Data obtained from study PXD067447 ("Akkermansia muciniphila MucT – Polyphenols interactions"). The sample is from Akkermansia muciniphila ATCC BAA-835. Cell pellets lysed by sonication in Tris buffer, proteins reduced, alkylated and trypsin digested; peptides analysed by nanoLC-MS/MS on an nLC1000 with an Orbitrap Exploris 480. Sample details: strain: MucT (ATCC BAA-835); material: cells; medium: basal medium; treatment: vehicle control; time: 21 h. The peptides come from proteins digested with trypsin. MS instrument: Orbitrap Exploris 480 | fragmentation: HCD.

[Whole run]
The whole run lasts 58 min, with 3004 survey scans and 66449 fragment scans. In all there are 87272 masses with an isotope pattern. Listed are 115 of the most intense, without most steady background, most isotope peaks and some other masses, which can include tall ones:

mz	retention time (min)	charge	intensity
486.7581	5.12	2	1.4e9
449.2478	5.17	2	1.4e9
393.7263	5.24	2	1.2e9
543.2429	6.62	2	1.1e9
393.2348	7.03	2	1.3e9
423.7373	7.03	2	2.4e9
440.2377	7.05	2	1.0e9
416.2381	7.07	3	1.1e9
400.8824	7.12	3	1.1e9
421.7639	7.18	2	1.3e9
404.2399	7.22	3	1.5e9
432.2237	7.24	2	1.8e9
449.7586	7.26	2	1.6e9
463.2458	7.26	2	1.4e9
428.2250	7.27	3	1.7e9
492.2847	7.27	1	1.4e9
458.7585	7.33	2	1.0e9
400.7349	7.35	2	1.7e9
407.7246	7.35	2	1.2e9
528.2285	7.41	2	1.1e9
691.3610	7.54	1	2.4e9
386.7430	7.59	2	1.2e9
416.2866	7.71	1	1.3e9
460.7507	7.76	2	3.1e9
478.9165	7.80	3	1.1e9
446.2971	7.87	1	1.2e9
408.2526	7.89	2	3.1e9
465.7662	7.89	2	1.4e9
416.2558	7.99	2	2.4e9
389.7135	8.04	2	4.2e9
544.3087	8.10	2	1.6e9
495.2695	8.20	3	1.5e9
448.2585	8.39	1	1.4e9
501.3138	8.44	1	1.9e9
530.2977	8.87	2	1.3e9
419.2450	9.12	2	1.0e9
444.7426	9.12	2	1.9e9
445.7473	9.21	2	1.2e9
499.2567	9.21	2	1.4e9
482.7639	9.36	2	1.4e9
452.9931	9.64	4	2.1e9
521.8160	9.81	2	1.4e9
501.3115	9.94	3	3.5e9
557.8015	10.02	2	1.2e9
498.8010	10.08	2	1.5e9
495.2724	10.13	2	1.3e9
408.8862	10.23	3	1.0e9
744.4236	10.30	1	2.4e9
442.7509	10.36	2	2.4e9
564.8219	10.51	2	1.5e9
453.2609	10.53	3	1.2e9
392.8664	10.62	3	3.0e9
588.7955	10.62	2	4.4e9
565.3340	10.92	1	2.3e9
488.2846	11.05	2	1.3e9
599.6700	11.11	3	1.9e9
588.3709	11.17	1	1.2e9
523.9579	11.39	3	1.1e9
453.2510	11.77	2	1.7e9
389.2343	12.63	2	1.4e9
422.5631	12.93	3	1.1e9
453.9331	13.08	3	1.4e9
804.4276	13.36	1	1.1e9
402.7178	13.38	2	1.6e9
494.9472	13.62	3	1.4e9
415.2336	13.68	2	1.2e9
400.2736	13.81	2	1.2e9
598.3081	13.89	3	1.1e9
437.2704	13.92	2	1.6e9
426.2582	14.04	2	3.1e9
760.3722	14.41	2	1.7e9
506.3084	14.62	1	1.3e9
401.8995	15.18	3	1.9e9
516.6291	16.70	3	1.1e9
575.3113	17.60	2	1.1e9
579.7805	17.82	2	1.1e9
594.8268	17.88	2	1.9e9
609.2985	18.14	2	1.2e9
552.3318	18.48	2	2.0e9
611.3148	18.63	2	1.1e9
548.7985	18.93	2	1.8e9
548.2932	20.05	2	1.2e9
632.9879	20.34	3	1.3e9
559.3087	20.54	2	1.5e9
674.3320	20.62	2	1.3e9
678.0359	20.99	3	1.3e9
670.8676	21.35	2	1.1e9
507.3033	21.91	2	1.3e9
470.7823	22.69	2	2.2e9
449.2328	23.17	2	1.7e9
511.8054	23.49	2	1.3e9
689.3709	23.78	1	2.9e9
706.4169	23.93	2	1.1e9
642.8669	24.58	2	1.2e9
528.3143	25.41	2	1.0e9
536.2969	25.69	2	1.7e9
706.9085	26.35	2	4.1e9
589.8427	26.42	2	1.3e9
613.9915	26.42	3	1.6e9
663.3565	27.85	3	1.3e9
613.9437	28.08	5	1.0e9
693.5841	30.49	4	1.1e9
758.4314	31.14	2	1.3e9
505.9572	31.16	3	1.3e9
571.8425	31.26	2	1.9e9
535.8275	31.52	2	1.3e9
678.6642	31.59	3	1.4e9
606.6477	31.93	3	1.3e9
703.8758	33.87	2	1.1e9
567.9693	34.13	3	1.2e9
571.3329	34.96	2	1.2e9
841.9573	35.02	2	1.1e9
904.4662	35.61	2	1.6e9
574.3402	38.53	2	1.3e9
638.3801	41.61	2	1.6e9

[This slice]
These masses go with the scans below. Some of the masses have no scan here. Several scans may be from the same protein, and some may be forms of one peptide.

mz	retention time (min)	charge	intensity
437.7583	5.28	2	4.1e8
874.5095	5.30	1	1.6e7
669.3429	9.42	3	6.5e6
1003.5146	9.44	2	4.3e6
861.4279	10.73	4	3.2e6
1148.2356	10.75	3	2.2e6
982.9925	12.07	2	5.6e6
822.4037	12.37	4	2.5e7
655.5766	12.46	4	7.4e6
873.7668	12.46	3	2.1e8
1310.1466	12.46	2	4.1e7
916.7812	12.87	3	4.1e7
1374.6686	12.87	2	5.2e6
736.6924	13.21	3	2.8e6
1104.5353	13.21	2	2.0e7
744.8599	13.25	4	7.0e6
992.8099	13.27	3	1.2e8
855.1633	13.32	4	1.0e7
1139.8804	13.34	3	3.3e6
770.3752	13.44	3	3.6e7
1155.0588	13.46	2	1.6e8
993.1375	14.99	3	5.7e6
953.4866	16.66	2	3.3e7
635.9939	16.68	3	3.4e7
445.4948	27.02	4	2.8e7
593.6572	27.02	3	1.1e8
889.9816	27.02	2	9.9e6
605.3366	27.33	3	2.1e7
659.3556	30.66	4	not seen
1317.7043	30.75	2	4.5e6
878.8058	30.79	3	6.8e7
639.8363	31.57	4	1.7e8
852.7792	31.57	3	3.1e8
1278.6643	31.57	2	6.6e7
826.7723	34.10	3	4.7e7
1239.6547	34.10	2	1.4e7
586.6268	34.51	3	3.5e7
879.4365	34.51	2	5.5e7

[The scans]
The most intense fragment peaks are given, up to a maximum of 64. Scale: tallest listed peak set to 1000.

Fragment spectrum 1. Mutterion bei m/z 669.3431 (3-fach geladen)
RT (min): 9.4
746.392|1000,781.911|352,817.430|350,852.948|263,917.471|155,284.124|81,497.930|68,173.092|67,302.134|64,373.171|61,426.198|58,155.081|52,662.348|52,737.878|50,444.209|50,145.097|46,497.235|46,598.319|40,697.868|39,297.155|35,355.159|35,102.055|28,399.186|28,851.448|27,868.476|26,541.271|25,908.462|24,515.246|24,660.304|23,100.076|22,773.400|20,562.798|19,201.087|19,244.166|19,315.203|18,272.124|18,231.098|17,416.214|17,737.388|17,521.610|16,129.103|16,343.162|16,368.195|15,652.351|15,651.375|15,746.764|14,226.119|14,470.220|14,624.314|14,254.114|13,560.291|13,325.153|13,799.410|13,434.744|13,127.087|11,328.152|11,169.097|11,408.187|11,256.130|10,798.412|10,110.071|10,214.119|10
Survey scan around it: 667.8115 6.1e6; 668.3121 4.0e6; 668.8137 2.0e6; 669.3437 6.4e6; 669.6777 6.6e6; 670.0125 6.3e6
Shortlist: {"ATEAAAPAQAQQPATGGRGPR": 0.99}
Source protein: Small ribosomal subunit protein uS5 (rpsE, A0A2N8I790)
Ion assignments: y_15++ = 746.39, y_16++ = 781.91, y_17++ = 817.43, y_18++ = 852.95, y_19++ = 917.47, b_3-H2O = 284.12, b_2 = 173.09, b_3 = 302.13, b_4 = 373.17, b_5-H2O = 426.20, b_2-H2O = 155.08, y_13++ = 662.35, y_15-NH3++ = 737.88, b_5 = 444.21, a_2 = 145.10, b_6-H2O = 497.24, y_12++ = 598.32, y_14++ = 697.87, internal-PAQ = 297.16, b_4-H2O = 355.16, immonium E = 102.06, y_9-NH3 = 851.45, y_9 = 868.48, y_19-H2O++ = 908.46, b_6 = 515.25, y_16-NH3++ = 773.40, y_11++ = 562.80, internal-EA = 201.09, internal-EAA = 272.12, internal-TE = 231.10, a_5 = 416.21, y_15-H2O++ = 737.39, internal-EAAA = 343.16, internal-APAQ = 368.20, internal-QP = 226.12, internal-PAQAQQ = 624.31, internal-EAA-H2O = 254.11, y_9++ = 434.74, internal-AP = 169.10, internal-AAA = 214.12

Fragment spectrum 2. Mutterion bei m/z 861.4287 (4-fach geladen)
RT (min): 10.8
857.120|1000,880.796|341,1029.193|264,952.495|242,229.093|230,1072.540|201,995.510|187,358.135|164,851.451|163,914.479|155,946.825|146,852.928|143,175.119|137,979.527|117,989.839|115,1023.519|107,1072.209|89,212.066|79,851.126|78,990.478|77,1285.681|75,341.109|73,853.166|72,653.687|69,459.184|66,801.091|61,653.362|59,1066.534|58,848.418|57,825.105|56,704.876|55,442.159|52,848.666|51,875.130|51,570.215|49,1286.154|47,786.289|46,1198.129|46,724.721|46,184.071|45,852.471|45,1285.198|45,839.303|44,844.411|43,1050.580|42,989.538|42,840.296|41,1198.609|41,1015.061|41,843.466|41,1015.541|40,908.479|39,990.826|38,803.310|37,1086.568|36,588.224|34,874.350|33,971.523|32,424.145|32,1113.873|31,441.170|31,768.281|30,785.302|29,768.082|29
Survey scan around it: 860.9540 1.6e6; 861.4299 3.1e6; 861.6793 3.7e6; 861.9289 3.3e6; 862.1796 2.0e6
Shortlist: {"NNETENTAPATEAAAPAQAQQPATGGRGPRGPRR": 0.90}
Source protein: Small ribosomal subunit protein uS5 (rpsE, A0A2N8I790)
Ion assignments: y_26+++ = 857.12, y_27+++ = 880.80, y_31+++ = 1029.19, y_29+++ = 952.50, b_2 = 229.09, y_32+++ iso1 = 1072.54, y_30+++ = 995.51, b_3 = 358.14, y_28+++ = 914.48, y_1 = 175.12, y_19++ = 979.53, y_32+++ = 1072.21, b_2-NH3 = 212.07, b_3-NH3 = 341.11, b_4 = 459.18, y_24+++ = 801.09, y_19+++ = 653.36, b_4-NH3 = 442.16, b_5-H2O = 570.22, b_7-NH3 = 786.29, y_26++ = 1285.20, y_21++ = 1050.58, y_20++ = 1015.06, b_7 = 803.31, b_5 = 588.22, b_8 = 874.35, b_4-H2O = 441.17, b_7-H2O = 785.30

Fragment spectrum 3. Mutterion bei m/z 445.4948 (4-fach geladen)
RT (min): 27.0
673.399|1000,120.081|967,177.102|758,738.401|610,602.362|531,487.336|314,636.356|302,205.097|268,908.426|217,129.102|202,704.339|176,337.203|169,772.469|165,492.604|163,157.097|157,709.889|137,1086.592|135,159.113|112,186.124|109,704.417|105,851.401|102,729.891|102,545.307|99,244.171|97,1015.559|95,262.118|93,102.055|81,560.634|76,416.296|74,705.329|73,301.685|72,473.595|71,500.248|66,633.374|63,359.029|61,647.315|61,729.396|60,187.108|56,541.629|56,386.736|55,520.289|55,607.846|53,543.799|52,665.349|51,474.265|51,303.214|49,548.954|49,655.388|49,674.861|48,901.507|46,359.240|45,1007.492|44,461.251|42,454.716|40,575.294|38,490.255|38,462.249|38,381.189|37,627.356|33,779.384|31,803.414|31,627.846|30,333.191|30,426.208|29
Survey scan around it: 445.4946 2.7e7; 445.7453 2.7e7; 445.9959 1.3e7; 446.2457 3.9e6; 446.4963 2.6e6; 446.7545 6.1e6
Shortlist: {"VGFGFGKANEVADAIRK": 0.99}
Source protein: Small ribosomal subunit protein uS5 (rpsE, A0A2N8I790)
Ion assignments: y_6 = 673.40, immonium F = 120.08, internal-GF-CO = 177.10, y_14++ = 738.40, y_5 = 602.36, y_4 = 487.34, y_12++ = 636.36, internal-GF = 205.10, a_2 = 129.10, y_6++ = 337.20, y_7 = 772.47, y_14+++ = 492.60, b_2 = 157.10, y_13++ = 709.89, y_10 = 1086.59, internal-GK = 186.12, y_14-NH3++ = 729.89, y_4++ = 244.17, y_9 = 1015.56, internal-GFG = 262.12, immonium E = 102.06, y_16+++ = 560.63, y_3 = 416.30, y_5++ = 301.69, y_13+++ = 473.60, y_14-H2O++ = 729.40, y_15+++ = 541.63, y_7++ = 386.74, y_11++ = 607.85, y_10++ = 543.80, y_2 = 303.21, y_6-H2O = 655.39, y_8 = 901.51, b_10 = 1007.49, y_12-H2O++ = 627.36, y_15-NH3++ = 803.41, y_12-NH3++ = 627.85, internal-FGK = 333.19

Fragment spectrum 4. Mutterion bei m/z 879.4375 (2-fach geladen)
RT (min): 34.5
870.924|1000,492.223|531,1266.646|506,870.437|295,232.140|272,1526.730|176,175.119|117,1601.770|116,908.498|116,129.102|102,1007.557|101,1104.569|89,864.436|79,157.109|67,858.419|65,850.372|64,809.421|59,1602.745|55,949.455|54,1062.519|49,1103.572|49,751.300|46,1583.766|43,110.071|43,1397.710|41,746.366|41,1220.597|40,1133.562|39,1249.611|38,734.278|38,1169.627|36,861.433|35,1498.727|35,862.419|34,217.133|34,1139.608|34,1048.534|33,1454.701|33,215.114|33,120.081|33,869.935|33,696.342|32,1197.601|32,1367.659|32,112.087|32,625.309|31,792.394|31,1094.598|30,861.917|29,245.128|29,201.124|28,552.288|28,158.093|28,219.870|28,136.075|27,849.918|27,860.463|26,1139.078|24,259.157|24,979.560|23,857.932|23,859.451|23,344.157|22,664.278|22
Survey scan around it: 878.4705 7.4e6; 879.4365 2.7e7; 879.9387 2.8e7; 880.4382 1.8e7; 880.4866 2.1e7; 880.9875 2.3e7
Shortlist: {"RFSFSALVVSGDMEGR": 0.99}
Source protein: Small ribosomal subunit protein uS5 (rpsE, A0A2N8I790)
Ion assignments: parent-NH3++ = 870.92, y_4 = 492.22, b_12 = 1266.65, parent-H2O++ = 870.44, y_2 = 232.14, b_14 = 1526.73, y_1 = 175.12, y_15 = 1601.77, b_8 = 908.50, b_9 = 1007.56, y_1-H2O = 157.11, y_8 = 850.37, b_7 = 809.42, y_9 = 949.46, y_10 = 1062.52, y_7 = 751.30, b_15 = 1583.77, b_13 = 1397.71, y_12 = 1220.60, y_11 = 1133.56, b_12-NH3 = 1249.61, y_7-NH3 = 734.28, a_14 = 1498.73, y_14 = 1454.70, y_2-NH3 = 215.11, immonium F = 120.08, b_6 = 696.34, y_13 = 1367.66, immonium R-NH3 = 112.09, b_5 = 625.31, b_15++ = 792.39, b_10 = 1094.60, y_1-NH3 = 158.09, y_3-NH3 = 344.16, y_6 = 664.28

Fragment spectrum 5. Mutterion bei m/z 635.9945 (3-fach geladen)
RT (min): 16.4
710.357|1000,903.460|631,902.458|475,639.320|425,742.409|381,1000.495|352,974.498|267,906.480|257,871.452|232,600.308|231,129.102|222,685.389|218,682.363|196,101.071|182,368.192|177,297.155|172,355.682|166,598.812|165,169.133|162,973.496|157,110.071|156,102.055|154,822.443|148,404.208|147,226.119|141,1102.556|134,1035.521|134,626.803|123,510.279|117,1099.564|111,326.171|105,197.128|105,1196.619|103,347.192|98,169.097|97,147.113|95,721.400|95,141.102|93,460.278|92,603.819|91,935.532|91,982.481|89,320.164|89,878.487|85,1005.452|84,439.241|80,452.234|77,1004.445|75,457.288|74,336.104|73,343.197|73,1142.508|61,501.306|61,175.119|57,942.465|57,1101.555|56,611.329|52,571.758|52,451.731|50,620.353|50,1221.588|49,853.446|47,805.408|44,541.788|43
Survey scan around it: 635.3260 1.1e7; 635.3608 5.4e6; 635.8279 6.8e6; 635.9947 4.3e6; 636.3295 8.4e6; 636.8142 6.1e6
Shortlist: {"RGPQAEAPVEEGPQLAEK": 0.99}
Source protein: Small ribosomal subunit protein uS5 (rpsE, A0A2N8I790)
Ion assignments: b_7 = 710.36, b_6 = 639.32, y_7 = 742.41, y_9 = 1000.50, b_9 = 906.48, y_8 = 871.45, y_1-H2O = 129.10, y_6 = 685.39, a_7 = 682.36, immonium Q = 101.07, b_7++ = 355.68, y_11++ = 598.81, internal-PV-CO = 169.13, immonium E = 102.06, b_8++ = 404.21, internal-PQ = 226.12, b_10 = 1035.52, b_5 = 510.28, y_10 = 1099.56, internal-PVE = 326.17, internal-PV = 197.13, y_11 = 1196.62, y_3 = 347.19, y_1 = 147.11, y_4 = 460.28, y_9-H2O = 982.48, b_6++ = 320.16, a_9 = 878.49, b_4 = 439.24, y_6++ = 343.20, a_6 = 611.33, b_12 = 1221.59, y_8-H2O = 853.45
Likely also present: APQAPSAEEITR/2 at m/z 635.33, with b_2 = 169.10, y_1 = 175.12, b_3 = 297.16, b_4 = 368.19, y_7 = 805.41, y_8 = 902.46, y_9 = 973.50, y_10 = 1101.56

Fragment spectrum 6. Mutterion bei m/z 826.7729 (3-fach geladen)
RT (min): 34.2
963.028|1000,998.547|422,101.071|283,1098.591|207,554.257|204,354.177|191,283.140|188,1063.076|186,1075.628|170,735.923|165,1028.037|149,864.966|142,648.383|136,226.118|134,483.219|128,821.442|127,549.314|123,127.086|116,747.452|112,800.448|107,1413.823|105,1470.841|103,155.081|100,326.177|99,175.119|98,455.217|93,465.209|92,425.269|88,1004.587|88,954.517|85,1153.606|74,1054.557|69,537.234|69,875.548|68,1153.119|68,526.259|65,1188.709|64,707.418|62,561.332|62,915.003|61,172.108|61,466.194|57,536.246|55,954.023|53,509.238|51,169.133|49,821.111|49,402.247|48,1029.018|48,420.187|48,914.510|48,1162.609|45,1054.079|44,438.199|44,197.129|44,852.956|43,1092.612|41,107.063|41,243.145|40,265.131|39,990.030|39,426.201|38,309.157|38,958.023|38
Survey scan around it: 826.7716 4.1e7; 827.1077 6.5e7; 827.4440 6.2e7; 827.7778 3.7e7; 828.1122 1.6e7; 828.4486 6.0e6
Shortlist: {"GPQAEAPVEEGPQLAEKVVFINR": 0.99}
Source protein: Small ribosomal subunit protein uS5 (rpsE, A0A2N8I790)
Ion assignments: y_17++ = 963.03, y_18++ = 998.55, immonium Q = 101.07, y_20++ = 1098.59, b_6 = 554.26, b_4 = 354.18, b_3 = 283.14, y_19++ = 1063.08, y_9 = 1075.63, y_13++ = 735.92, y_15++ = 864.97, y_5 = 648.38, internal-PQ = 226.12, b_5 = 483.22, y_4 = 549.31, a_2 = 127.09, y_6 = 747.45, y_14++ = 800.45, y_12 = 1413.82, y_13 = 1470.84, b_2 = 155.08, y_1 = 175.12, internal-PVEE = 455.22, b_5-H2O = 465.21, y_8 = 1004.59, y_17-NH3++ = 954.52, y_21-H2O++ = 1153.61, y_19-NH3++ = 1054.56, b_6-NH3 = 537.23, y_7 = 875.55, a_6 = 526.26, y_10 = 1188.71, y_12++ = 707.42, y_16++ iso1 = 915.00, b_5-NH3 = 466.19, b_6-H2O = 536.25, y_17-H2O++ = 954.02, internal-PV-CO = 169.13, y_3 = 402.25, y_16++ = 914.51, y_21++ = 1162.61, internal-PV = 197.13, b_3-H2O = 265.13, y_18-NH3++ = 990.03, internal-PQAE = 426.20

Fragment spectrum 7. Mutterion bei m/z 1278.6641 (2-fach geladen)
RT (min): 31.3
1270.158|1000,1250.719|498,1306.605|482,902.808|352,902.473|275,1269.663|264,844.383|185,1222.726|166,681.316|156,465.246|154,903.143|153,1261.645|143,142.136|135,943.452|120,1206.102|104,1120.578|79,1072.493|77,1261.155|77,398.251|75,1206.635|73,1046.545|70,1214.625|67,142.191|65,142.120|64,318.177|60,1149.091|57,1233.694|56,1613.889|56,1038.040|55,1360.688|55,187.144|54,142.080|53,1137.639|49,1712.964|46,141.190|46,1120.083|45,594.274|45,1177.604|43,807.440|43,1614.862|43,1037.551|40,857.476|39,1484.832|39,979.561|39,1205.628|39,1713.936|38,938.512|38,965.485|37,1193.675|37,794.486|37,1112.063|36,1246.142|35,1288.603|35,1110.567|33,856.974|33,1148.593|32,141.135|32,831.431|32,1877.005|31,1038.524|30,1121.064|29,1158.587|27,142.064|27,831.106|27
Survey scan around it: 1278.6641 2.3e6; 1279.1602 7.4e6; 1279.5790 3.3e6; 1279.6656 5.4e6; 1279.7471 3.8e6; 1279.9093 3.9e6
Shortlist: {"QLRPVSIANGTIPHEVYSEFGGGK": 0.99}
Source protein: Small ribosomal subunit protein uS5 (rpsE, A0A2N8I790)
Ion assignments: parent-NH3++ = 1270.16, b_12 = 1250.72, y_12 = 1306.61, parent-H2O++ = 1269.66, y_8 = 844.38, a_12 = 1222.73, y_7 = 681.32, y_5 = 465.25, y_9 = 943.45, b_20++ iso1 = 1120.58, y_10 = 1072.49, b_3 = 398.25, b_19++ = 1046.55, y_23++ = 1214.63, y_4 = 318.18, y_22-H2O++ = 1149.09, b_12-NH3 = 1233.69, b_15 = 1613.89, b_19-NH3++ = 1038.04, b_11 = 1137.64, b_20++ = 1120.08, b_15++ = 807.44, b_19-H2O++ = 1037.55, b_16++ iso1 = 857.48, b_14 = 1484.83, b_9 = 979.56, b_17++ = 938.51, b_7 = 794.49, y_12-H2O = 1288.60, b_16++ = 856.97, b_21++ = 1148.59

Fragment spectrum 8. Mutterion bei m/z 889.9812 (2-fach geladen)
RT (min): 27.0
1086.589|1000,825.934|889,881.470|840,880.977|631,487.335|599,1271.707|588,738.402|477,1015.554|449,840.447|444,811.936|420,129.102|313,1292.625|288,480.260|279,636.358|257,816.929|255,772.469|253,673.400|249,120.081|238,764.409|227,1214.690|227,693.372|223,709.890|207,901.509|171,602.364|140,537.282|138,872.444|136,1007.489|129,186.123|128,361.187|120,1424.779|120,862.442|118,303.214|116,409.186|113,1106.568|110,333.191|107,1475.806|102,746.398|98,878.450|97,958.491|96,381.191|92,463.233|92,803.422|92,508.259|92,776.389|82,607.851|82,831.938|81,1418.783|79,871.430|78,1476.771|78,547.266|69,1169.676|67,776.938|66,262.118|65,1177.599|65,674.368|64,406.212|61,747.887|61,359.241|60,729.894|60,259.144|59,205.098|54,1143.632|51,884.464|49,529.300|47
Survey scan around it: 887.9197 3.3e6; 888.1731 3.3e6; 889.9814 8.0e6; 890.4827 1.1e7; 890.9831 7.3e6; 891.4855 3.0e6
The same neutral mass as scan 3, in a different charge state and at about the same time. Shared peaks include that scan's y_7, y_8, y_9, y_10, y_11++, y_12++, y_13++ and y_14++.
Shortlist: {"VGFGFGKANEVADAIRK": 0.99}
Source protein: Small ribosomal subunit protein uS5 (rpsE, A0A2N8I790)
Ion assignments: y_10 = 1086.59, parent-NH3++ = 881.47, parent-H2O++ = 880.98, y_4 = 487.34, y_12 = 1271.71, y_14++ = 738.40, y_9 = 1015.55, y_16++ = 840.45, y_15++ = 811.94, a_2 = 129.10, b_13 = 1292.63, a_5 = 480.26, y_12++ = 636.36, b_16++ = 816.93, y_7 = 772.47, y_6 = 673.40, immonium F = 120.08, b_8 = 764.41, y_11 = 1214.69, b_7 = 693.37, y_13++ = 709.89, y_8 = 901.51, y_5 = 602.36, b_10 = 1007.49, internal-GK = 186.12, b_4 = 361.19, y_2 = 303.21, internal-GFGF = 409.19, b_11 = 1106.57, a_4 = 333.19, y_14 = 1475.81, b_8-H2O = 746.40, b_9 = 878.45, y_15-NH3++ = 803.42, b_5 = 508.26, y_11++ = 607.85, y_16-NH3++ = 831.94, y_13 = 1418.78, b_6-H2O = 547.27, internal-GFG = 262.12, b_12 = 1177.60, y_14-NH3++ = 729.89, internal-GF = 205.10

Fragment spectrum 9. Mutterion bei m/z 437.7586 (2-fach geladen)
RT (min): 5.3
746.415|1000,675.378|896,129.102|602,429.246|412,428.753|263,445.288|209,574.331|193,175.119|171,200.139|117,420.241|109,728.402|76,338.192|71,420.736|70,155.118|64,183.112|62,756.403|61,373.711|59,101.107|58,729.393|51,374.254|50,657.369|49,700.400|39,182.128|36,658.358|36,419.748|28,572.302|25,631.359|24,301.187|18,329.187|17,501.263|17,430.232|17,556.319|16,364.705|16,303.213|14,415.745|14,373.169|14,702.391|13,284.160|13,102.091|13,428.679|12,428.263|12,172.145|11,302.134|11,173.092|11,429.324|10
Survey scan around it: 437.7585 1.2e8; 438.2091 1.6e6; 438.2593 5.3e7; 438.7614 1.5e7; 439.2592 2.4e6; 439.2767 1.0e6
Shortlist: {"KATEAAKR": 0.99}
Source protein: Small ribosomal subunit protein uS5 (rpsE, A0A2N8I790)
Ion assignments: y_7 = 746.42, y_6 = 675.38, parent-NH3++ = 429.25, parent-H2O++ = 428.75, y_4 = 445.29, y_5 = 574.33, y_1 = 175.12, b_2 = 200.14, y_7-H2O = 728.40, y_6++ = 338.19, b_2-NH3 = 183.11, y_7++ = 373.71, a_1 = 101.11, y_7-NH3 = 729.39, y_3 = 374.25, y_6-H2O = 657.37, b_7 = 700.40, b_2-H2O = 182.13, y_6-NH3 = 658.36, b_6 = 572.30, b_3 = 301.19, y_6-H2O++ = 329.19, b_5 = 501.26, b_4 = 430.23, y_5-H2O = 556.32, y_7-H2O++ = 364.71, y_2 = 303.21, internal-ATEA = 373.17, b_3-NH3 = 284.16, y_4-NH3 = 428.26, a_2 = 172.15, internal-ATE = 302.13, internal-AT = 173.09

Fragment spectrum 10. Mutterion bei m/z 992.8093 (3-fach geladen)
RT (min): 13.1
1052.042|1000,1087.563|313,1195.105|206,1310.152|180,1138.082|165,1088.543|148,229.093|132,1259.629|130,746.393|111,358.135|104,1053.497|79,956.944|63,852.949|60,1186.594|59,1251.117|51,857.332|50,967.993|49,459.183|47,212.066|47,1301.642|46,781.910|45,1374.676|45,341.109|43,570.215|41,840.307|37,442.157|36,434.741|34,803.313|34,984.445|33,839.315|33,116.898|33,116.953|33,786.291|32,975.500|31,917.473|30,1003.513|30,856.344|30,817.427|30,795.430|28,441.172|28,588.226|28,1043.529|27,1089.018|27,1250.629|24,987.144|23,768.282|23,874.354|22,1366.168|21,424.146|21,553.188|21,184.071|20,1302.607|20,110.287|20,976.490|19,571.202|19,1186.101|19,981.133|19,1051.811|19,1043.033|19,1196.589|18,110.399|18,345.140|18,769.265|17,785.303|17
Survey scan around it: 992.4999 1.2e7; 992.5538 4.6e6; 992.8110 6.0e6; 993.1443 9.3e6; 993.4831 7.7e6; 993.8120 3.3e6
Against scan 2, this peptide measures about 466.28 Da lighter. Recurring here: scan 2's b_2, b_3, b_4, b_5, b_7 and b_8. Moved by the same mass, divided by the ion's charge: that scan's y_19++ to 746.39 (y_15++ here), y_20++ to 781.91 (y_16++ here), y_21++ to 817.43 (y_17++ here), y_26++ to 1052.04 (y_22++ here).
Shortlist: {"NNETENTAPATEAAAPAQAQQPATGGRGPR": 0.99}
Source protein: Small ribosomal subunit protein uS5 (rpsE, A0A2N8I790)
Ion assignments: y_22++ = 1052.04, y_23++ = 1087.56, y_25++ = 1195.11, y_27++ = 1310.15, y_24++ = 1138.08, b_2 = 229.09, y_26++ = 1259.63, y_15++ = 746.39, b_3 = 358.14, y_18++ = 852.95, y_25-NH3++ = 1186.59, y_26-NH3++ = 1251.12, b_8-NH3 = 857.33, y_20++ = 967.99, b_4 = 459.18, b_2-NH3 = 212.07, y_27-NH3++ = 1301.64, y_16++ = 781.91, y_28++ = 1374.68, b_3-NH3 = 341.11, b_5-H2O = 570.22, b_4-NH3 = 442.16, y_9++ = 434.74, b_7 = 803.31, b_7-NH3 = 786.29, y_19++ = 917.47, y_21++ = 1003.51, b_8-H2O = 856.34, y_17++ = 817.43, b_4-H2O = 441.17, b_5 = 588.23, y_22-NH3++ = 1043.53, y_26-H2O++ = 1250.63, parent-NH3+++ = 987.14, b_8 = 874.35, y_28-NH3++ = 1366.17, b_5-NH3 = 571.20, y_25-H2O++ = 1186.10, y_22-H2O++ = 1043.03, internal-NET = 345.14, b_7-H2O = 785.30

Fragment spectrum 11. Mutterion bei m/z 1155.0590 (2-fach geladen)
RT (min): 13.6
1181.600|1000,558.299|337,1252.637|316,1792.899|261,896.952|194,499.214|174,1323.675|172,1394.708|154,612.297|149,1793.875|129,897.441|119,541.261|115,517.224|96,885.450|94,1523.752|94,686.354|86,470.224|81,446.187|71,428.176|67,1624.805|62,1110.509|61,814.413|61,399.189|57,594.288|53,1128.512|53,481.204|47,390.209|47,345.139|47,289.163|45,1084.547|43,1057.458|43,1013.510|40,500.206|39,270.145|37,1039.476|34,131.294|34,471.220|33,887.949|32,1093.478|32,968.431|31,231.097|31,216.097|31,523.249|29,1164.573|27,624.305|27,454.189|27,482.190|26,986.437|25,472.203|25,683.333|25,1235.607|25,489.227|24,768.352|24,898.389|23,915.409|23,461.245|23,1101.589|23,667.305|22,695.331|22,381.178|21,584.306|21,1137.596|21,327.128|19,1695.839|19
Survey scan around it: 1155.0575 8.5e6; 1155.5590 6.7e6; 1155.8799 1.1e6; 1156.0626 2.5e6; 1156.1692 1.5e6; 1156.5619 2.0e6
Shortlist: {"TENTAPATEAAAPAQAQQPATGGR": 0.99}
Source protein: Small ribosomal subunit protein uS5 (rpsE, A0A2N8I790)
Ion assignments: y_12 = 1181.60, y_6 = 558.30, y_13 = 1252.64, y_19 = 1792.90, y_19++ = 896.95, b_5-H2O = 499.21, y_14 = 1323.68, y_15 = 1394.71, internal-PATEAA = 541.26, b_5 = 517.22, y_9 = 885.45, y_16 = 1523.75, y_7 = 686.35, internal-PATEA = 470.22, b_4 = 446.19, b_4-H2O = 428.18, y_17 = 1624.81, b_12-H2O = 1110.51, y_8 = 814.41, internal-PATE = 399.19, b_12 = 1128.51, y_4 = 390.21, b_3 = 345.14, y_3 = 289.16, y_11 = 1084.55, y_10 = 1013.51, internal-TAP = 270.15, b_11-H2O = 1039.48, y_19-H2O++ = 887.95, b_10-H2O = 968.43, b_2 = 231.10, internal-NT = 216.10, y_12-NH3 = 1164.57, internal-PAQAQQ = 624.31, b_10 = 986.44, y_13-NH3 = 1235.61, a_5 = 489.23, b_8-H2O = 768.35, b_9 = 915.41, y_5 = 461.25, b_7-H2O = 667.31, b_3-H2O = 327.13, y_18 = 1695.84

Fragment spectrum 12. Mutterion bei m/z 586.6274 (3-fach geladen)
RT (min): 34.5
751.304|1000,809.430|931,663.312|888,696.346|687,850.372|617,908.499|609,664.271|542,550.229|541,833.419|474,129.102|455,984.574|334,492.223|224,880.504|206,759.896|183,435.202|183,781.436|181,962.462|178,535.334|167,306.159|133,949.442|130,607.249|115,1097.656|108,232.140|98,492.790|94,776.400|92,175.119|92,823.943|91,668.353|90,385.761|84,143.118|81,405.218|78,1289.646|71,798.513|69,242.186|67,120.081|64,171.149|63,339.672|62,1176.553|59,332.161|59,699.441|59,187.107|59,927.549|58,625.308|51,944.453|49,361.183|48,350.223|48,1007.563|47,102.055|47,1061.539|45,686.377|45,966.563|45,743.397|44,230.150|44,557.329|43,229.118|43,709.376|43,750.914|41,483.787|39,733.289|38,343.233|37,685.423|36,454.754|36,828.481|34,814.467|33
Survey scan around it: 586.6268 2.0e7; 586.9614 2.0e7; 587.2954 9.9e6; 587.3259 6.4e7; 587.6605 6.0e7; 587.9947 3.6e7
Same neutral mass as scan 4, in a different charge state and at about the same time. Shared peaks include scan 4's b_9, y_1, y_2, y_4, y_6, y_7, y_8 and y_9.
Shortlist: {"RFSFSALVVSGDMEGR": 0.99}
Source protein: Small ribosomal subunit protein uS5 (rpsE, A0A2N8I790)
Ion assignments: y_7 = 751.30, b_7 = 809.43, b_6 = 696.35, y_8 = 850.37, b_8 = 908.50, y_6 = 664.27, y_4 = 492.22, a_8 = 880.50, a_7 = 781.44, y_9 = 949.44, y_5 = 607.25, y_2 = 232.14, y_1 = 175.12, a_6 = 668.35, b_7++ = 405.22, immonium F = 120.08, b_6-H2O++ = 339.67, internal-VS = 187.11, b_5 = 625.31, y_3 = 361.18, b_9 = 1007.56, immonium E = 102.06, y_7-H2O = 733.29, b_8++ = 454.75
Likely also present: LKTKLDVEGILDEMR/3 at m/z 587.33, with b_2 = 242.19, y_2 = 306.16, b_3 = 343.23, y_3 = 435.20, y_4 = 550.23, y_5 = 663.31, b_6 = 699.44, y_6 = 776.40, b_7 = 798.51, y_7 = 833.42, b_8 = 927.55, y_8 = 962.46, b_9 = 984.57, b_10 = 1097.66, y_10 = 1176.55, y_11 = 1289.65

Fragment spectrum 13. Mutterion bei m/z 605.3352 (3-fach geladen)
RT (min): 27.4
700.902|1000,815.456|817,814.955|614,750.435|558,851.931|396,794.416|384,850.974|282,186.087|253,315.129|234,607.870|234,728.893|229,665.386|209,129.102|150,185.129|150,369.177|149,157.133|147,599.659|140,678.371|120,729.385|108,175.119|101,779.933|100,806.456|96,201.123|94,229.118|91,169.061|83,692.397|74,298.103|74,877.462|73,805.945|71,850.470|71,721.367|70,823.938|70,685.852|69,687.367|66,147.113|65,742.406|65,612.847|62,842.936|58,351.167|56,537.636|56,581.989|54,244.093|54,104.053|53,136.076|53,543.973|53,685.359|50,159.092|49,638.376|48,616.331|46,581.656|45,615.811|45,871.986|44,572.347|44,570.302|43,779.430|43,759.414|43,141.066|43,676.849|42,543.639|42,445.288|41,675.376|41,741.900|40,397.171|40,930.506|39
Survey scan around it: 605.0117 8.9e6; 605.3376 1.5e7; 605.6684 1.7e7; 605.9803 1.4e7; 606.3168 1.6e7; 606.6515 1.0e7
Relative to scan 9, the neutral mass is about 939.48 Da heavier. The peaks in common include scan 9's y_1, y_4 and y_6.
Shortlist: {"ANEVADAIRKATEAAKR": 0.99}
Source protein: Small ribosomal subunit protein uS5 (rpsE, A0A2N8I790)
Ion assignments: y_13++ = 700.90, y_15++ iso1 = 815.46, y_15++ = 814.96, y_14++ = 750.44, b_2 = 186.09, b_3 = 315.13, y_11++ = 607.87, y_12++ = 665.39, internal-AI = 185.13, internal-AI-CO = 157.13, parent-NH3+++ = 599.66, y_7-NH3 = 729.39, y_1 = 175.12, y_15-NH3++ = 806.46, internal-EV-CO = 201.12, internal-EV = 229.12, b_2-NH3 = 169.06, y_13-NH3++ = 692.40, b_3-NH3 = 298.10, y_15-H2O++ = 805.95, y_16+++ iso1 = 581.99, internal-NE = 244.09, y_15+++ iso1 = 543.97, b_13++ = 685.36, y_16+++ = 581.66, y_16++ = 871.99, y_10++ = 572.35, b_11++ = 570.30, b_13-NH3++ = 676.85, y_15+++ = 543.64, y_4 = 445.29, y_6 = 675.38, b_4-NH3 = 397.17

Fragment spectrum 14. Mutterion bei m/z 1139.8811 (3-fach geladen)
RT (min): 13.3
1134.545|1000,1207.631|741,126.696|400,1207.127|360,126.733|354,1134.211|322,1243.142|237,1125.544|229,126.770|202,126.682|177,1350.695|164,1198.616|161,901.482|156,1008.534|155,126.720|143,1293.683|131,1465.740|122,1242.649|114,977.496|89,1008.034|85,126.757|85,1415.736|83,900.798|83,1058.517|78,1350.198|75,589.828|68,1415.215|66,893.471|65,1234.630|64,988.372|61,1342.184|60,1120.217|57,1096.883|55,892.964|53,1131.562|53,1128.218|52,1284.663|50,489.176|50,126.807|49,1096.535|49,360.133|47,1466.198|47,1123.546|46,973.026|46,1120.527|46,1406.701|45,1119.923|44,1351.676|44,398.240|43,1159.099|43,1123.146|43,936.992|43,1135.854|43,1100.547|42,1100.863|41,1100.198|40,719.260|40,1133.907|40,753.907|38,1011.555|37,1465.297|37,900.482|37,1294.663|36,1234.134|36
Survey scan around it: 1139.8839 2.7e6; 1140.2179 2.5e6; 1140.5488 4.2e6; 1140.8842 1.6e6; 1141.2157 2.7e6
Shortlist: {"MNNETENTAPATEAAAPAQAQQPATGGRGPRGPR": 0.90}
Source protein: Small ribosomal subunit protein uS5 (rpsE, A0A2N8I790)
Ion assignments: parent-NH3+++ iso1 = 1134.55, y_25++ iso1 = 1207.63, y_25++ = 1207.13, parent-NH3+++ = 1134.21, y_26++ iso1 = 1243.14, y_28++ iso1 = 1350.70, y_25-NH3++ = 1198.62, y_18++ = 901.48, y_21++ iso1 = 1008.53, y_26++ = 1242.65, y_21++ = 1008.03, y_28++ = 1350.20, y_12++ = 589.83, y_18-NH3++ iso1 = 893.47, y_26-NH3++ iso1 = 1234.63, b_9-NH3 = 988.37, y_18-NH3++ = 892.96, y_27-NH3++ = 1284.66, b_4 = 489.18, b_3 = 360.13, y_7++ = 398.24, y_19++ = 936.99, b_6 = 719.26, y_26-NH3++ = 1234.13

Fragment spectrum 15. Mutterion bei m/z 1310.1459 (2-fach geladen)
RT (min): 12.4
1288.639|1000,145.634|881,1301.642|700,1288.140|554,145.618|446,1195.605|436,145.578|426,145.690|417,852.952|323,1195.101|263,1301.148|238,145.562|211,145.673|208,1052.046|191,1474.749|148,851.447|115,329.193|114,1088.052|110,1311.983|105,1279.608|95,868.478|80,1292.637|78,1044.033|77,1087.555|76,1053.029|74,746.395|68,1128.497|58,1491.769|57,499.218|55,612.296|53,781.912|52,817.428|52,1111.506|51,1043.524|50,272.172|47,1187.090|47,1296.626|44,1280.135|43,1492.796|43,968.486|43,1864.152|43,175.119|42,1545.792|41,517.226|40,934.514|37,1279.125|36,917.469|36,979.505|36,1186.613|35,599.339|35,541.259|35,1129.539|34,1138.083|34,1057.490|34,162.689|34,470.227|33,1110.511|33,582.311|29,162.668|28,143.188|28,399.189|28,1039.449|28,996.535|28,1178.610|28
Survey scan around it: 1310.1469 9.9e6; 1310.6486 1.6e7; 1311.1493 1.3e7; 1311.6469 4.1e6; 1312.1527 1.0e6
Relative to scan 11, this peptide measures about 310.17 Da heavier. Shared peaks include that scan's b_5. Shifted by that mass: that scan's b_10 to 1296.63 (b_14 here), y_3 to 599.34 (y_6 here), y_6 to 868.48 (y_9 here), y_7 to 996.54 (y_10 here), y_12 to 1491.77 (y_15 here).
Shortlist: {"TENTAPATEAAAPAQAQQPATGGRGPR": 0.99}
Source protein: Small ribosomal subunit protein uS5 (rpsE, A0A2N8I790)
Ion assignments: parent-NH3++ = 1301.64, y_25++ iso1 = 1195.61, y_18++ = 852.95, y_25++ = 1195.10, parent-H2O++ = 1301.15, y_22++ = 1052.05, y_15-NH3 = 1474.75, y_9-NH3 = 851.45, y_3 = 329.19, y_23++ iso1 = 1088.05, y_9 = 868.48, y_22-NH3++ iso1 = 1044.03, y_23++ = 1087.56, y_15++ = 746.40, y_15 = 1491.77, b_5-H2O = 499.22, y_16++ = 781.91, y_17++ = 817.43, b_12-NH3 = 1111.51, y_22-NH3++ = 1043.52, y_2 = 272.17, b_14 = 1296.63, y_1 = 175.12, y_16-NH3 = 1545.79, b_5 = 517.23, y_19++ = 917.47, y_10-NH3 = 979.51, y_6 = 599.34, internal-PATEAA = 541.26, y_24++ = 1138.08, b_11 = 1057.49, internal-PATEA = 470.23, b_12-H2O = 1110.51, y_6-NH3 = 582.31, internal-PATE = 399.19, y_10 = 996.54, y_12-NH3 = 1178.61

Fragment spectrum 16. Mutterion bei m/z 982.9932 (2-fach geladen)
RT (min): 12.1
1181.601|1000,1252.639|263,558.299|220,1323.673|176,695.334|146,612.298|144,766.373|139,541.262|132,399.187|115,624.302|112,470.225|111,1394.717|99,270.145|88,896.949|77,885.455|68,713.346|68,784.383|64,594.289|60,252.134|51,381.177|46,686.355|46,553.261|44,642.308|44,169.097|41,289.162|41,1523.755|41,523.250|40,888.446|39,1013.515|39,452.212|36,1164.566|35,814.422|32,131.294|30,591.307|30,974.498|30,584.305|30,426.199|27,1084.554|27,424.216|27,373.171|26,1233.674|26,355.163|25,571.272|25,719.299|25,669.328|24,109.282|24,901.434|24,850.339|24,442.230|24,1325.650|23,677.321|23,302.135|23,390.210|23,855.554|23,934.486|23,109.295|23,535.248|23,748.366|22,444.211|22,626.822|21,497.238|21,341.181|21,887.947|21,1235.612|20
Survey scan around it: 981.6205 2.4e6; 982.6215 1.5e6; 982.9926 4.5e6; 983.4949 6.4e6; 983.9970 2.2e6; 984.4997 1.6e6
Against scan 11, the neutral mass is about 344.13 Da lighter. Recurring here: scan 11's y_10, y_11, y_12, y_13, y_14, y_15, y_16 and y_19++. Moved by the same mass: that scan's b_9 to 571.27 (b_6 here), b_10 to 642.31 (b_7 here), b_12 to 784.38 (b_9 here).
Shortlist: {"TAPATEAAAPAQAQQPATGGR": 0.99}
Source protein: Small ribosomal subunit protein uS5 (rpsE, A0A2N8I790)
Ion assignments: y_12 = 1181.60, y_13 = 1252.64, y_6 = 558.30, y_14 = 1323.67, b_8-H2O = 695.33, b_9-H2O = 766.37, internal-PATEAA = 541.26, internal-PATE = 399.19, b_7-H2O = 624.30, internal-PATEA = 470.23, y_15 = 1394.72, b_3 = 270.15, y_19++ = 896.95, y_9 = 885.46, b_8 = 713.35, b_9 = 784.38, b_3-H2O = 252.13, y_7 = 686.36, b_6-H2O = 553.26, b_7 = 642.31, internal-AP = 169.10, y_3 = 289.16, y_16 = 1523.76, y_19-H2O++ iso1 = 888.45, y_10 = 1013.52, y_12-NH3 = 1164.57, y_8 = 814.42, y_12++ = 591.31, y_11 = 1084.55, b_5-H2O = 424.22, internal-ATEA = 373.17, b_6 = 571.27, y_7-NH3 = 669.33, b_5 = 442.23, internal-ATE = 302.14, y_4 = 390.21, y_13++ = 626.82, b_4 = 341.18, y_19-H2O++ = 887.95, y_13-NH3 = 1235.61

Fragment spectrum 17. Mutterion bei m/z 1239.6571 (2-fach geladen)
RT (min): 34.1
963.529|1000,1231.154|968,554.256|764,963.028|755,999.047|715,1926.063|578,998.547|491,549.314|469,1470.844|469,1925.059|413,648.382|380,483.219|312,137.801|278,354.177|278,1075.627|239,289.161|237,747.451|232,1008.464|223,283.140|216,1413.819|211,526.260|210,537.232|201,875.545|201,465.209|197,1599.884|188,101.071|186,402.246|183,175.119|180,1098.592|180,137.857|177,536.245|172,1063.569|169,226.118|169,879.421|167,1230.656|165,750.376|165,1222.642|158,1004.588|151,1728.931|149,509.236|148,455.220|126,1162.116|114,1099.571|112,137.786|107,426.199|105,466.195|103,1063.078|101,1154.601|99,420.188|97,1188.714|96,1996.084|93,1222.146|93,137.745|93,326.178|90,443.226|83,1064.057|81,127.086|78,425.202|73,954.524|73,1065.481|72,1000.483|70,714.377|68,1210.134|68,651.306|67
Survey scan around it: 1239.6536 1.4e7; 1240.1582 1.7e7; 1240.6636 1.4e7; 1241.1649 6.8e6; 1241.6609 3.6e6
The same neutral mass as scan 6, at another charge and at about the same time. The peaks in common include scan 6's y_8, y_9, y_10, y_12, y_13, y_17++, y_18++ and y_20++.
Shortlist: {"GPQAEAPVEEGPQLAEKVVFINR": 0.99}
Source protein: Small ribosomal subunit protein uS5 (rpsE, A0A2N8I790)
Ion assignments: y_17++ iso1 = 963.53, b_6 = 554.26, y_17++ = 963.03, y_18++ iso1 = 999.05, y_17 iso1 = 1926.06, y_18++ = 998.55, y_4 = 549.31, y_13 = 1470.84, y_17 = 1925.06, y_5 = 648.38, b_5 = 483.22, b_4 = 354.18, y_9 = 1075.63, y_2 = 289.16, y_6 = 747.45, b_10 = 1008.46, b_3 = 283.14, y_12 = 1413.82, a_6 = 526.26, b_6-NH3 = 537.23, y_7 = 875.55, b_5-H2O = 465.21, y_14 = 1599.88, immonium Q = 101.07, y_3 = 402.25, y_1 = 175.12, y_20++ = 1098.59, b_6-H2O = 536.25, internal-PQ = 226.12, b_9 = 879.42, parent-H2O++ = 1230.66, b_8 = 750.38, y_8 = 1004.59, y_15 = 1728.93, internal-PQAE = 426.20, b_5-NH3 = 466.20, y_10 = 1188.71, y_18 = 1996.08, a_2 = 127.09, b_11 = 1065.48, b_7 = 651.31

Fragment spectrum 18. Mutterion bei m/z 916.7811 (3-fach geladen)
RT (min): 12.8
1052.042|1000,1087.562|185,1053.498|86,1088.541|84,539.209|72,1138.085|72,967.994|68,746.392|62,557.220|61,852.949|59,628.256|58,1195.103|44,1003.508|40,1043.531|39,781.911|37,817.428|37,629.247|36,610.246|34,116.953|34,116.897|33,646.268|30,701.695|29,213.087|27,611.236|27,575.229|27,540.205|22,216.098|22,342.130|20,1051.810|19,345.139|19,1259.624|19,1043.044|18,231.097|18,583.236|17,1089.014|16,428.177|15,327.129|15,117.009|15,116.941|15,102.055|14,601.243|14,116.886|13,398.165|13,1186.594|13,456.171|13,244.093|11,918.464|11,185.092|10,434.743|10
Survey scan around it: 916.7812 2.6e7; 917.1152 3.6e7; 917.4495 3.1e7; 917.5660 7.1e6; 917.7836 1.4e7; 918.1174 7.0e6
Compared with scan 15, this peptide measures about 129.04 Da heavier. Recurring here: that scan's y_15++, y_16++, y_17++, y_18++, y_22++, y_23++, y_24++ and y_25++. Shifted by that mass: scan 15's b_5 to 646.27 (b_6 here).
Shortlist: {"ETENTAPATEAAAPAQAQQPATGGRGPR": 0.90}
Source protein: Small ribosomal subunit protein uS5 (rpsE, A0A2N8I790)
Ion assignments: y_22++ = 1052.04, y_23++ = 1087.56, y_24++ = 1138.09, y_20++ = 967.99, y_15++ = 746.39, b_5-H2O = 557.22, y_18++ = 852.95, b_6-H2O = 628.26, y_25++ = 1195.10, y_21++ = 1003.51, y_22-NH3++ = 1043.53, y_16++ = 781.91, y_17++ = 817.43, b_6-NH3 = 629.25, b_6 = 646.27, b_2-H2O = 213.09, b_5 = 575.23, internal-NT = 216.10, b_3-H2O = 342.13, internal-TEN = 345.14, y_26++ = 1259.62, b_2 = 231.10, internal-TEN-H2O = 327.13, a_1 = 102.06, y_25-NH3++ = 1186.59, b_4-H2O = 456.17, internal-EN = 244.09, y_9++ = 434.74

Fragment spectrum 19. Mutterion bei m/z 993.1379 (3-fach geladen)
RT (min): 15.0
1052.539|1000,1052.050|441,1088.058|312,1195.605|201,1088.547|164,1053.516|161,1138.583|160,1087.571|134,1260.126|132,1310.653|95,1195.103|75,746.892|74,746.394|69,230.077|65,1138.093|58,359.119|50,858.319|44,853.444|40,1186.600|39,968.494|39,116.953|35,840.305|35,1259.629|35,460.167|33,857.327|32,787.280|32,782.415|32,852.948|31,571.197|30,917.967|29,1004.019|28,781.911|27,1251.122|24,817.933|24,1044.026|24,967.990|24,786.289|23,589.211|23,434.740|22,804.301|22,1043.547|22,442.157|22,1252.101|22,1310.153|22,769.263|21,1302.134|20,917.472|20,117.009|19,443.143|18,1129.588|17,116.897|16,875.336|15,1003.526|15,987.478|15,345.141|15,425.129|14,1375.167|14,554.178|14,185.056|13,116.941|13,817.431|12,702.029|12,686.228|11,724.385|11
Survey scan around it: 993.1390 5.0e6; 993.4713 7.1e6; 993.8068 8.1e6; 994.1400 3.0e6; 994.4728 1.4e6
Relative to scan 10, this peptide measures about 0.99 Da heavier. Shared peaks include scan 10's y_20++, y_21++, y_22++, y_23++, y_24++, y_25++, y_26++ and y_27++. Shifted by that mass: scan 10's b_2 to 230.08, b_3 to 359.12, b_4 to 460.17, b_5 to 589.21, b_7 to 804.30.
Shortlist: {"NN(deam)ETENTAPATEAAAPAQAQQPATGGRGPR": 0.65, "N(deam)NETENTAPATEAAAPAQAQQPATGGRGPR": 0.30}
Source protein: Small ribosomal subunit protein uS5 (rpsE, A0A2N8I790)
Ion assignments (first sequence): y_22++ = 1052.05, y_25++ iso1 = 1195.61, y_23++ = 1087.57, y_25++ = 1195.10, y_15++ iso1 = 746.89, y_15++ = 746.39, b_2 = 230.08, y_24++ = 1138.09, b_3 = 359.12, b_8-NH3 = 858.32, y_18++ iso1 = 853.44, y_25-NH3++ = 1186.60, y_20++ iso1 = 968.49, y_26++ = 1259.63, b_4 = 460.17, b_8-H2O = 857.33, b_7-NH3 = 787.28, y_16++ iso1 = 782.42, y_18++ = 852.95, b_5-H2O = 571.20, y_19++ iso1 = 917.97, y_16++ = 781.91, y_26-NH3++ = 1251.12, y_20++ = 967.99, b_7-H2O = 786.29, b_5 = 589.21, y_9++ = 434.74, b_7 = 804.30, b_4-H2O = 442.16, y_27++ = 1310.15, y_19++ = 917.47, b_4-NH3 = 443.14, b_8 = 875.34, y_21++ = 1003.53, parent-NH3+++ = 987.48, internal-TEN = 345.14, y_17++ = 817.43, b_6-NH3 = 686.23

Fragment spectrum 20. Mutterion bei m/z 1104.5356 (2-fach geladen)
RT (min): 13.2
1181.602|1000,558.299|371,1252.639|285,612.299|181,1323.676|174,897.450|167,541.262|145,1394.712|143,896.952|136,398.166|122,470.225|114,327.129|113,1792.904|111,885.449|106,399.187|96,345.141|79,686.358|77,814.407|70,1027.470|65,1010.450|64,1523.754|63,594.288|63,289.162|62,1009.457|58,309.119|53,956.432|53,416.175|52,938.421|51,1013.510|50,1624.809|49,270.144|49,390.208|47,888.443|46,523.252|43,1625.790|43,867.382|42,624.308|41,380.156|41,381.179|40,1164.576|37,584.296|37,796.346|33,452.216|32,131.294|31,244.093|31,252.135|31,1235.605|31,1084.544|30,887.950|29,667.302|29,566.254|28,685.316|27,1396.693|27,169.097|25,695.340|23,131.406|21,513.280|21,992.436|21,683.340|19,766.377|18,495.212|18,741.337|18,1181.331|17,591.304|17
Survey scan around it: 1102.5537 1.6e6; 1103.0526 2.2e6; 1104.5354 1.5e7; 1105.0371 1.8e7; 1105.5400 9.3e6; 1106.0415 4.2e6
Compared with scan 11, the neutral mass is about 101.05 Da lighter. The peaks in common include that scan's y_12, y_13, y_14, y_15, y_16, y_17, y_19 and y_19++. Moved by the same mass: that scan's b_3 to 244.09 (b_2 here), b_4 to 345.14 (b_3 here), b_5 to 416.18 (b_4 here), b_12 to 1027.47 (b_11 here).
Shortlist: {"ENTAPATEAAAPAQAQQPATGGR": 0.99}
Source protein: Small ribosomal subunit protein uS5 (rpsE, A0A2N8I790)
Ion assignments: y_12 = 1181.60, y_6 = 558.30, y_13 = 1252.64, y_14 = 1323.68, y_19++ iso1 = 897.45, internal-PATEAA = 541.26, y_15 = 1394.71, y_19++ = 896.95, b_4-H2O = 398.17, internal-PATEA = 470.23, b_3-H2O = 327.13, y_19 = 1792.90, y_9 = 885.45, internal-PATE = 399.19, b_3 = 345.14, y_7 = 686.36, b_11 = 1027.47, b_11-NH3 = 1010.45, y_16 = 1523.75, y_3 = 289.16, b_11-H2O = 1009.46, b_10 = 956.43, b_4 = 416.18, b_10-H2O = 938.42, y_10 = 1013.51, y_17 = 1624.81, internal-TAP = 270.14, y_4 = 390.21, y_19-NH3++ = 888.44, b_9-H2O = 867.38, internal-PAQAQQ = 624.31, y_12-NH3 = 1164.58, b_8-H2O = 796.35, b_2 = 244.09, internal-TAP-H2O = 252.14, y_13-NH3 = 1235.61, y_11 = 1084.54, y_19-H2O++ = 887.95, b_7-H2O = 667.30, b_6-H2O = 566.25, b_7 = 685.32, internal-AP = 169.10, y_12++ = 591.30

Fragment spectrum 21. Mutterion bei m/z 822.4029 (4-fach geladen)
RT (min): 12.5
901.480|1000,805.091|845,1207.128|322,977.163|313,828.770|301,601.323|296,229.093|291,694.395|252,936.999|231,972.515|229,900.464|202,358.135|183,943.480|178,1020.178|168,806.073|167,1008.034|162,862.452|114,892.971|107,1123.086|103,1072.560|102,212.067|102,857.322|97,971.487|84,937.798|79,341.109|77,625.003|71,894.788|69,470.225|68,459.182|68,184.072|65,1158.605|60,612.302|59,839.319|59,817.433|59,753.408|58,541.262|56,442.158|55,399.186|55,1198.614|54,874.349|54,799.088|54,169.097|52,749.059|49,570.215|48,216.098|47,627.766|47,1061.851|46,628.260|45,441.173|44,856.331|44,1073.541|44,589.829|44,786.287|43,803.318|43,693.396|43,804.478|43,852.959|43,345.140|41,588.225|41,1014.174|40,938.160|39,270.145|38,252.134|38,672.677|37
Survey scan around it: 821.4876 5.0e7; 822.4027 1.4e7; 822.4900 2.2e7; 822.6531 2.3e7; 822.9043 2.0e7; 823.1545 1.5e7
Compared with scan 14, the neutral mass is about 131.04 Da lighter. Recurring here: scan 14's y_12++, y_18++, y_19++, y_21++ and y_25++. Moved by the same mass: that scan's b_3 to 229.09 (b_2 here), b_4 to 358.14 (b_3 here), b_6 to 588.23 (b_5 here).
Shortlist: {"NNETENTAPATEAAAPAQAQQPATGGRGPRGPR": 0.99}
Source protein: Small ribosomal subunit protein uS5 (rpsE, A0A2N8I790)
Ion assignments: y_18++ = 901.48, y_25+++ = 805.09, y_25++ = 1207.13, y_30+++ = 977.16, y_26+++ = 828.77, y_18+++ = 601.32, b_2 = 229.09, y_19++ = 937.00, y_20++ = 972.52, y_28+++ = 900.46, b_3 = 358.14, y_29+++ = 943.48, y_31+++ = 1020.18, y_21++ = 1008.03, y_27+++ = 862.45, y_18-NH3++ = 892.97, y_23++ = 1123.09, y_22++ = 1072.56, b_2-NH3 = 212.07, b_8-NH3 = 857.32, b_3-NH3 = 341.11, y_19+++ = 625.00, internal-PATEA = 470.23, b_4 = 459.18, y_24++ = 1158.61, y_16++ = 817.43, y_15++ = 753.41, internal-PATEAA = 541.26, b_4-NH3 = 442.16, internal-PATE = 399.19, y_25-NH3++ = 1198.61, b_8 = 874.35, internal-AP = 169.10, y_23+++ = 749.06, b_5-H2O = 570.22, internal-NT = 216.10, b_4-H2O = 441.17, b_8-H2O = 856.33, y_12++ = 589.83, b_7-NH3 = 786.29, b_7 = 803.32, y_17++ = 852.96, internal-NET = 345.14, b_5 = 588.23, internal-TAP = 270.15, internal-TAP-H2O = 252.13

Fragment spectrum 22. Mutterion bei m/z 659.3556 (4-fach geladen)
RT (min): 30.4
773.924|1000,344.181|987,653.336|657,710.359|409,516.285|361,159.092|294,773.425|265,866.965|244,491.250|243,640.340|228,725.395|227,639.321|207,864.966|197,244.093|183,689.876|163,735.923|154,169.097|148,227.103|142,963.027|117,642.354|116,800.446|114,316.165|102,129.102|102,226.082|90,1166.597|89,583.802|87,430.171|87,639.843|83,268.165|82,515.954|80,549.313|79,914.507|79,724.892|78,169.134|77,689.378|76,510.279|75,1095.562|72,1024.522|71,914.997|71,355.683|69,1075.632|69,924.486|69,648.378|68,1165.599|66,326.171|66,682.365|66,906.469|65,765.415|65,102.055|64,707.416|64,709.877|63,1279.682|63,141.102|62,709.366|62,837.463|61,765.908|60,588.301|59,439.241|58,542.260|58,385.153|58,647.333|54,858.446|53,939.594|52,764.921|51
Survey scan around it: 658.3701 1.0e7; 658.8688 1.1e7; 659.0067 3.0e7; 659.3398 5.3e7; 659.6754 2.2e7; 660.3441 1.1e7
Compared with scan 17, this peptide measures about 156.09 Da heavier. Recurring here: that scan's y_4, y_5, y_9 and y_17++. Shifted by that mass: scan 17's b_3 to 439.24 (b_4 here), b_4 to 510.28 (b_5 here), b_5 to 639.32 (b_6 here), b_6 to 710.36 (b_7 here), b_8 to 906.47 (b_9 here).
Shortlist: {"RGPQAEAPVEEGPQLAEKVVFINR": 0.99}
Source protein: Small ribosomal subunit protein uS5 (rpsE, A0A2N8I790)
Ion assignments: b_7 = 710.36, b_6 = 639.32, y_15++ = 864.97, y_13++ = 735.92, y_17++ = 963.03, y_17+++ = 642.35, y_14++ = 800.45, internal-APV = 268.17, y_4 = 549.31, y_16++ = 914.51, b_5 = 510.28, b_7++ = 355.68, y_9 = 1075.63, y_5 = 648.38, internal-PVE = 326.17, a_7 = 682.37, b_9 = 906.47, immonium E = 102.06, y_12++ = 707.42, b_4 = 439.24
Likely also present: QDWPAVIAAADKYRENK/3 at m/z 659.01, with b_2 = 244.09, b_3 = 430.17, y_5 = 709.37, y_6 = 837.46, y_10 = 1165.60

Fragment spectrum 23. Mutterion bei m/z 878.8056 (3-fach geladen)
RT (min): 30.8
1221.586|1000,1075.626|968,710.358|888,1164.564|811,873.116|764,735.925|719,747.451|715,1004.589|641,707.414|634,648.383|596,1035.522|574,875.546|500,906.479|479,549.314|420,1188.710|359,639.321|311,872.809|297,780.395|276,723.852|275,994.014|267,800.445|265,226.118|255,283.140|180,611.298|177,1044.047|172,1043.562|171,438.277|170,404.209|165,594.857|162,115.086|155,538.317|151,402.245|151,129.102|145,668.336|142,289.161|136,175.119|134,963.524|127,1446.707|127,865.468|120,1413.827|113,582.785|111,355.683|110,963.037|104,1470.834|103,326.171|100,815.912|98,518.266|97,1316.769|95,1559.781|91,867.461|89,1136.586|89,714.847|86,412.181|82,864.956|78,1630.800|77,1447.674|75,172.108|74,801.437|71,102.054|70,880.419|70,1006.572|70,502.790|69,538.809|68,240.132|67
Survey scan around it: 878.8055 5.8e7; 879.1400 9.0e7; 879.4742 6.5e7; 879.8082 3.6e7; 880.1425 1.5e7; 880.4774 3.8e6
The same neutral mass as scan 22, in a different charge state and at about the same time. Shared peaks include that scan's b_7++, b_9, y_4, y_5, y_9, y_12++, y_13++ and y_14++.
Shortlist: {"RGPQAEAPVEEGPQLAEKVVFINR": 0.99}
Source protein: Small ribosomal subunit protein uS5 (rpsE, A0A2N8I790)
Ion assignments: b_12 = 1221.59, y_9 = 1075.63, b_7 = 710.36, b_11 = 1164.56, y_13++ = 735.93, y_6 = 747.45, y_8 = 1004.59, y_12++ = 707.41, y_5 = 648.38, b_10 = 1035.52, y_7 = 875.55, b_9 = 906.48, y_4 = 549.31, y_10 = 1188.71, b_6 = 639.32, parent-H2O+++ = 872.81, b_15++ = 780.40, b_14++ = 723.85, b_19++ = 994.01, y_14++ = 800.45, internal-PQ = 226.12, internal-GPQ = 283.14, b_12++ = 611.30, y_7++ = 438.28, b_8++ = 404.21, y_10++ = 594.86, y_9++ = 538.32, y_3 = 402.25, y_2 = 289.16, y_1 = 175.12, b_14 = 1446.71, y_12 = 1413.83, b_11++ = 582.79, b_7++ = 355.68, y_13 = 1470.83, internal-PVE = 326.17, b_16++ = 815.91, b_10++ = 518.27, y_11 = 1316.77, b_15 = 1559.78, b_14-H2O++ = 714.85, internal-EGPQ = 412.18, immonium E = 102.05

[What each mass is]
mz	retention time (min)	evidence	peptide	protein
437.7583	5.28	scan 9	KATEAAKR	rpsE
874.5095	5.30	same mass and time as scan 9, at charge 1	KATEAAKR	rpsE
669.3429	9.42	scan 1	ATEAAAPAQAQQPATGGRGPR	rpsE
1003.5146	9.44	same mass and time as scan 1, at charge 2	ATEAAAPAQAQQPATGGRGPR	rpsE
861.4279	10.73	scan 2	NNETENTAPATEAAAPAQAQQPATGGRGPRGPRR	rpsE
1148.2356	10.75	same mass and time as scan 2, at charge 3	NNETENTAPATEAAAPAQAQQPATGGRGPRGPRR	rpsE
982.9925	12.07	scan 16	TAPATEAAAPAQAQQPATGGR	rpsE
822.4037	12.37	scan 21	NNETENTAPATEAAAPAQAQQPATGGRGPRGPR	rpsE
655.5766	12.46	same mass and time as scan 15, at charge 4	TENTAPATEAAAPAQAQQPATGGRGPR	rpsE
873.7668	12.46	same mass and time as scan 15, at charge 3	TENTAPATEAAAPAQAQQPATGGRGPR	rpsE
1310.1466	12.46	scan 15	TENTAPATEAAAPAQAQQPATGGRGPR	rpsE
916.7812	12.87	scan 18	ETENTAPATEAAAPAQAQQPATGGRGPR	rpsE
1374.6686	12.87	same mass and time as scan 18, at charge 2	ETENTAPATEAAAPAQAQQPATGGRGPR	rpsE
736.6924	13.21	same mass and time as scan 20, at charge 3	ENTAPATEAAAPAQAQQPATGGR	rpsE
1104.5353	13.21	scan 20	ENTAPATEAAAPAQAQQPATGGR	rpsE
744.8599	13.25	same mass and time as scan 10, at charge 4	NNETENTAPATEAAAPAQAQQPATGGRGPR	rpsE
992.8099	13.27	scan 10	NNETENTAPATEAAAPAQAQQPATGGRGPR	rpsE
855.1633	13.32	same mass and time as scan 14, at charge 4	MNNETENTAPATEAAAPAQAQQPATGGRGPRGPR	rpsE
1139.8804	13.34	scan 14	MNNETENTAPATEAAAPAQAQQPATGGRGPRGPR	rpsE
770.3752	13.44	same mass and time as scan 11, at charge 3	TENTAPATEAAAPAQAQQPATGGR	rpsE
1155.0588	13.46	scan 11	TENTAPATEAAAPAQAQQPATGGR	rpsE
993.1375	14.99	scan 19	NN(deam)ETENTAPATEAAAPAQAQQPATGGRGPR (site uncertain)	rpsE
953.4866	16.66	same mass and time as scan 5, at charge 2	RGPQAEAPVEEGPQLAEK	rpsE
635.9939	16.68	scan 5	RGPQAEAPVEEGPQLAEK	rpsE
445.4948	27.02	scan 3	VGFGFGKANEVADAIRK	rpsE
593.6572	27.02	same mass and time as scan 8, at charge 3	VGFGFGKANEVADAIRK	rpsE
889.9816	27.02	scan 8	VGFGFGKANEVADAIRK	rpsE
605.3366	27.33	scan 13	ANEVADAIRKATEAAKR	rpsE
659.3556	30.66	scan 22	RGPQAEAPVEEGPQLAEKVVFINR	rpsE
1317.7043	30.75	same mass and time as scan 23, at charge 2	RGPQAEAPVEEGPQLAEKVVFINR	rpsE
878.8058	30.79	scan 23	RGPQAEAPVEEGPQLAEKVVFINR	rpsE
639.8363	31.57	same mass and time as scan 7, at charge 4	QLRPVSIANGTIPHEVYSEFGGGK	rpsE
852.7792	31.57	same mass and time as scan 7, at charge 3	QLRPVSIANGTIPHEVYSEFGGGK	rpsE
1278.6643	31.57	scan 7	QLRPVSIANGTIPHEVYSEFGGGK	rpsE
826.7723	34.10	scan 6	GPQAEAPVEEGPQLAEKVVFINR	rpsE
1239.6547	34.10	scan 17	GPQAEAPVEEGPQLAEKVVFINR	rpsE
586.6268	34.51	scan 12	RFSFSALVVSGDMEGR	rpsE
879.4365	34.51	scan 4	RFSFSALVVSGDMEGR	rpsE

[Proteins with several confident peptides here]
- Scans 1, 2, 3, 4, 5, 6, 7, 8, 9, 10, 11, 12, 13, 14, 15, 16, 17, 18, 19, 20, 21, 22 and 23: 18 peptides of Small ribosomal subunit protein uS5 (rpsE, A0A2N8I790). These scans cover residues 1-35, 52-75 and 85-148 of its 220 residues.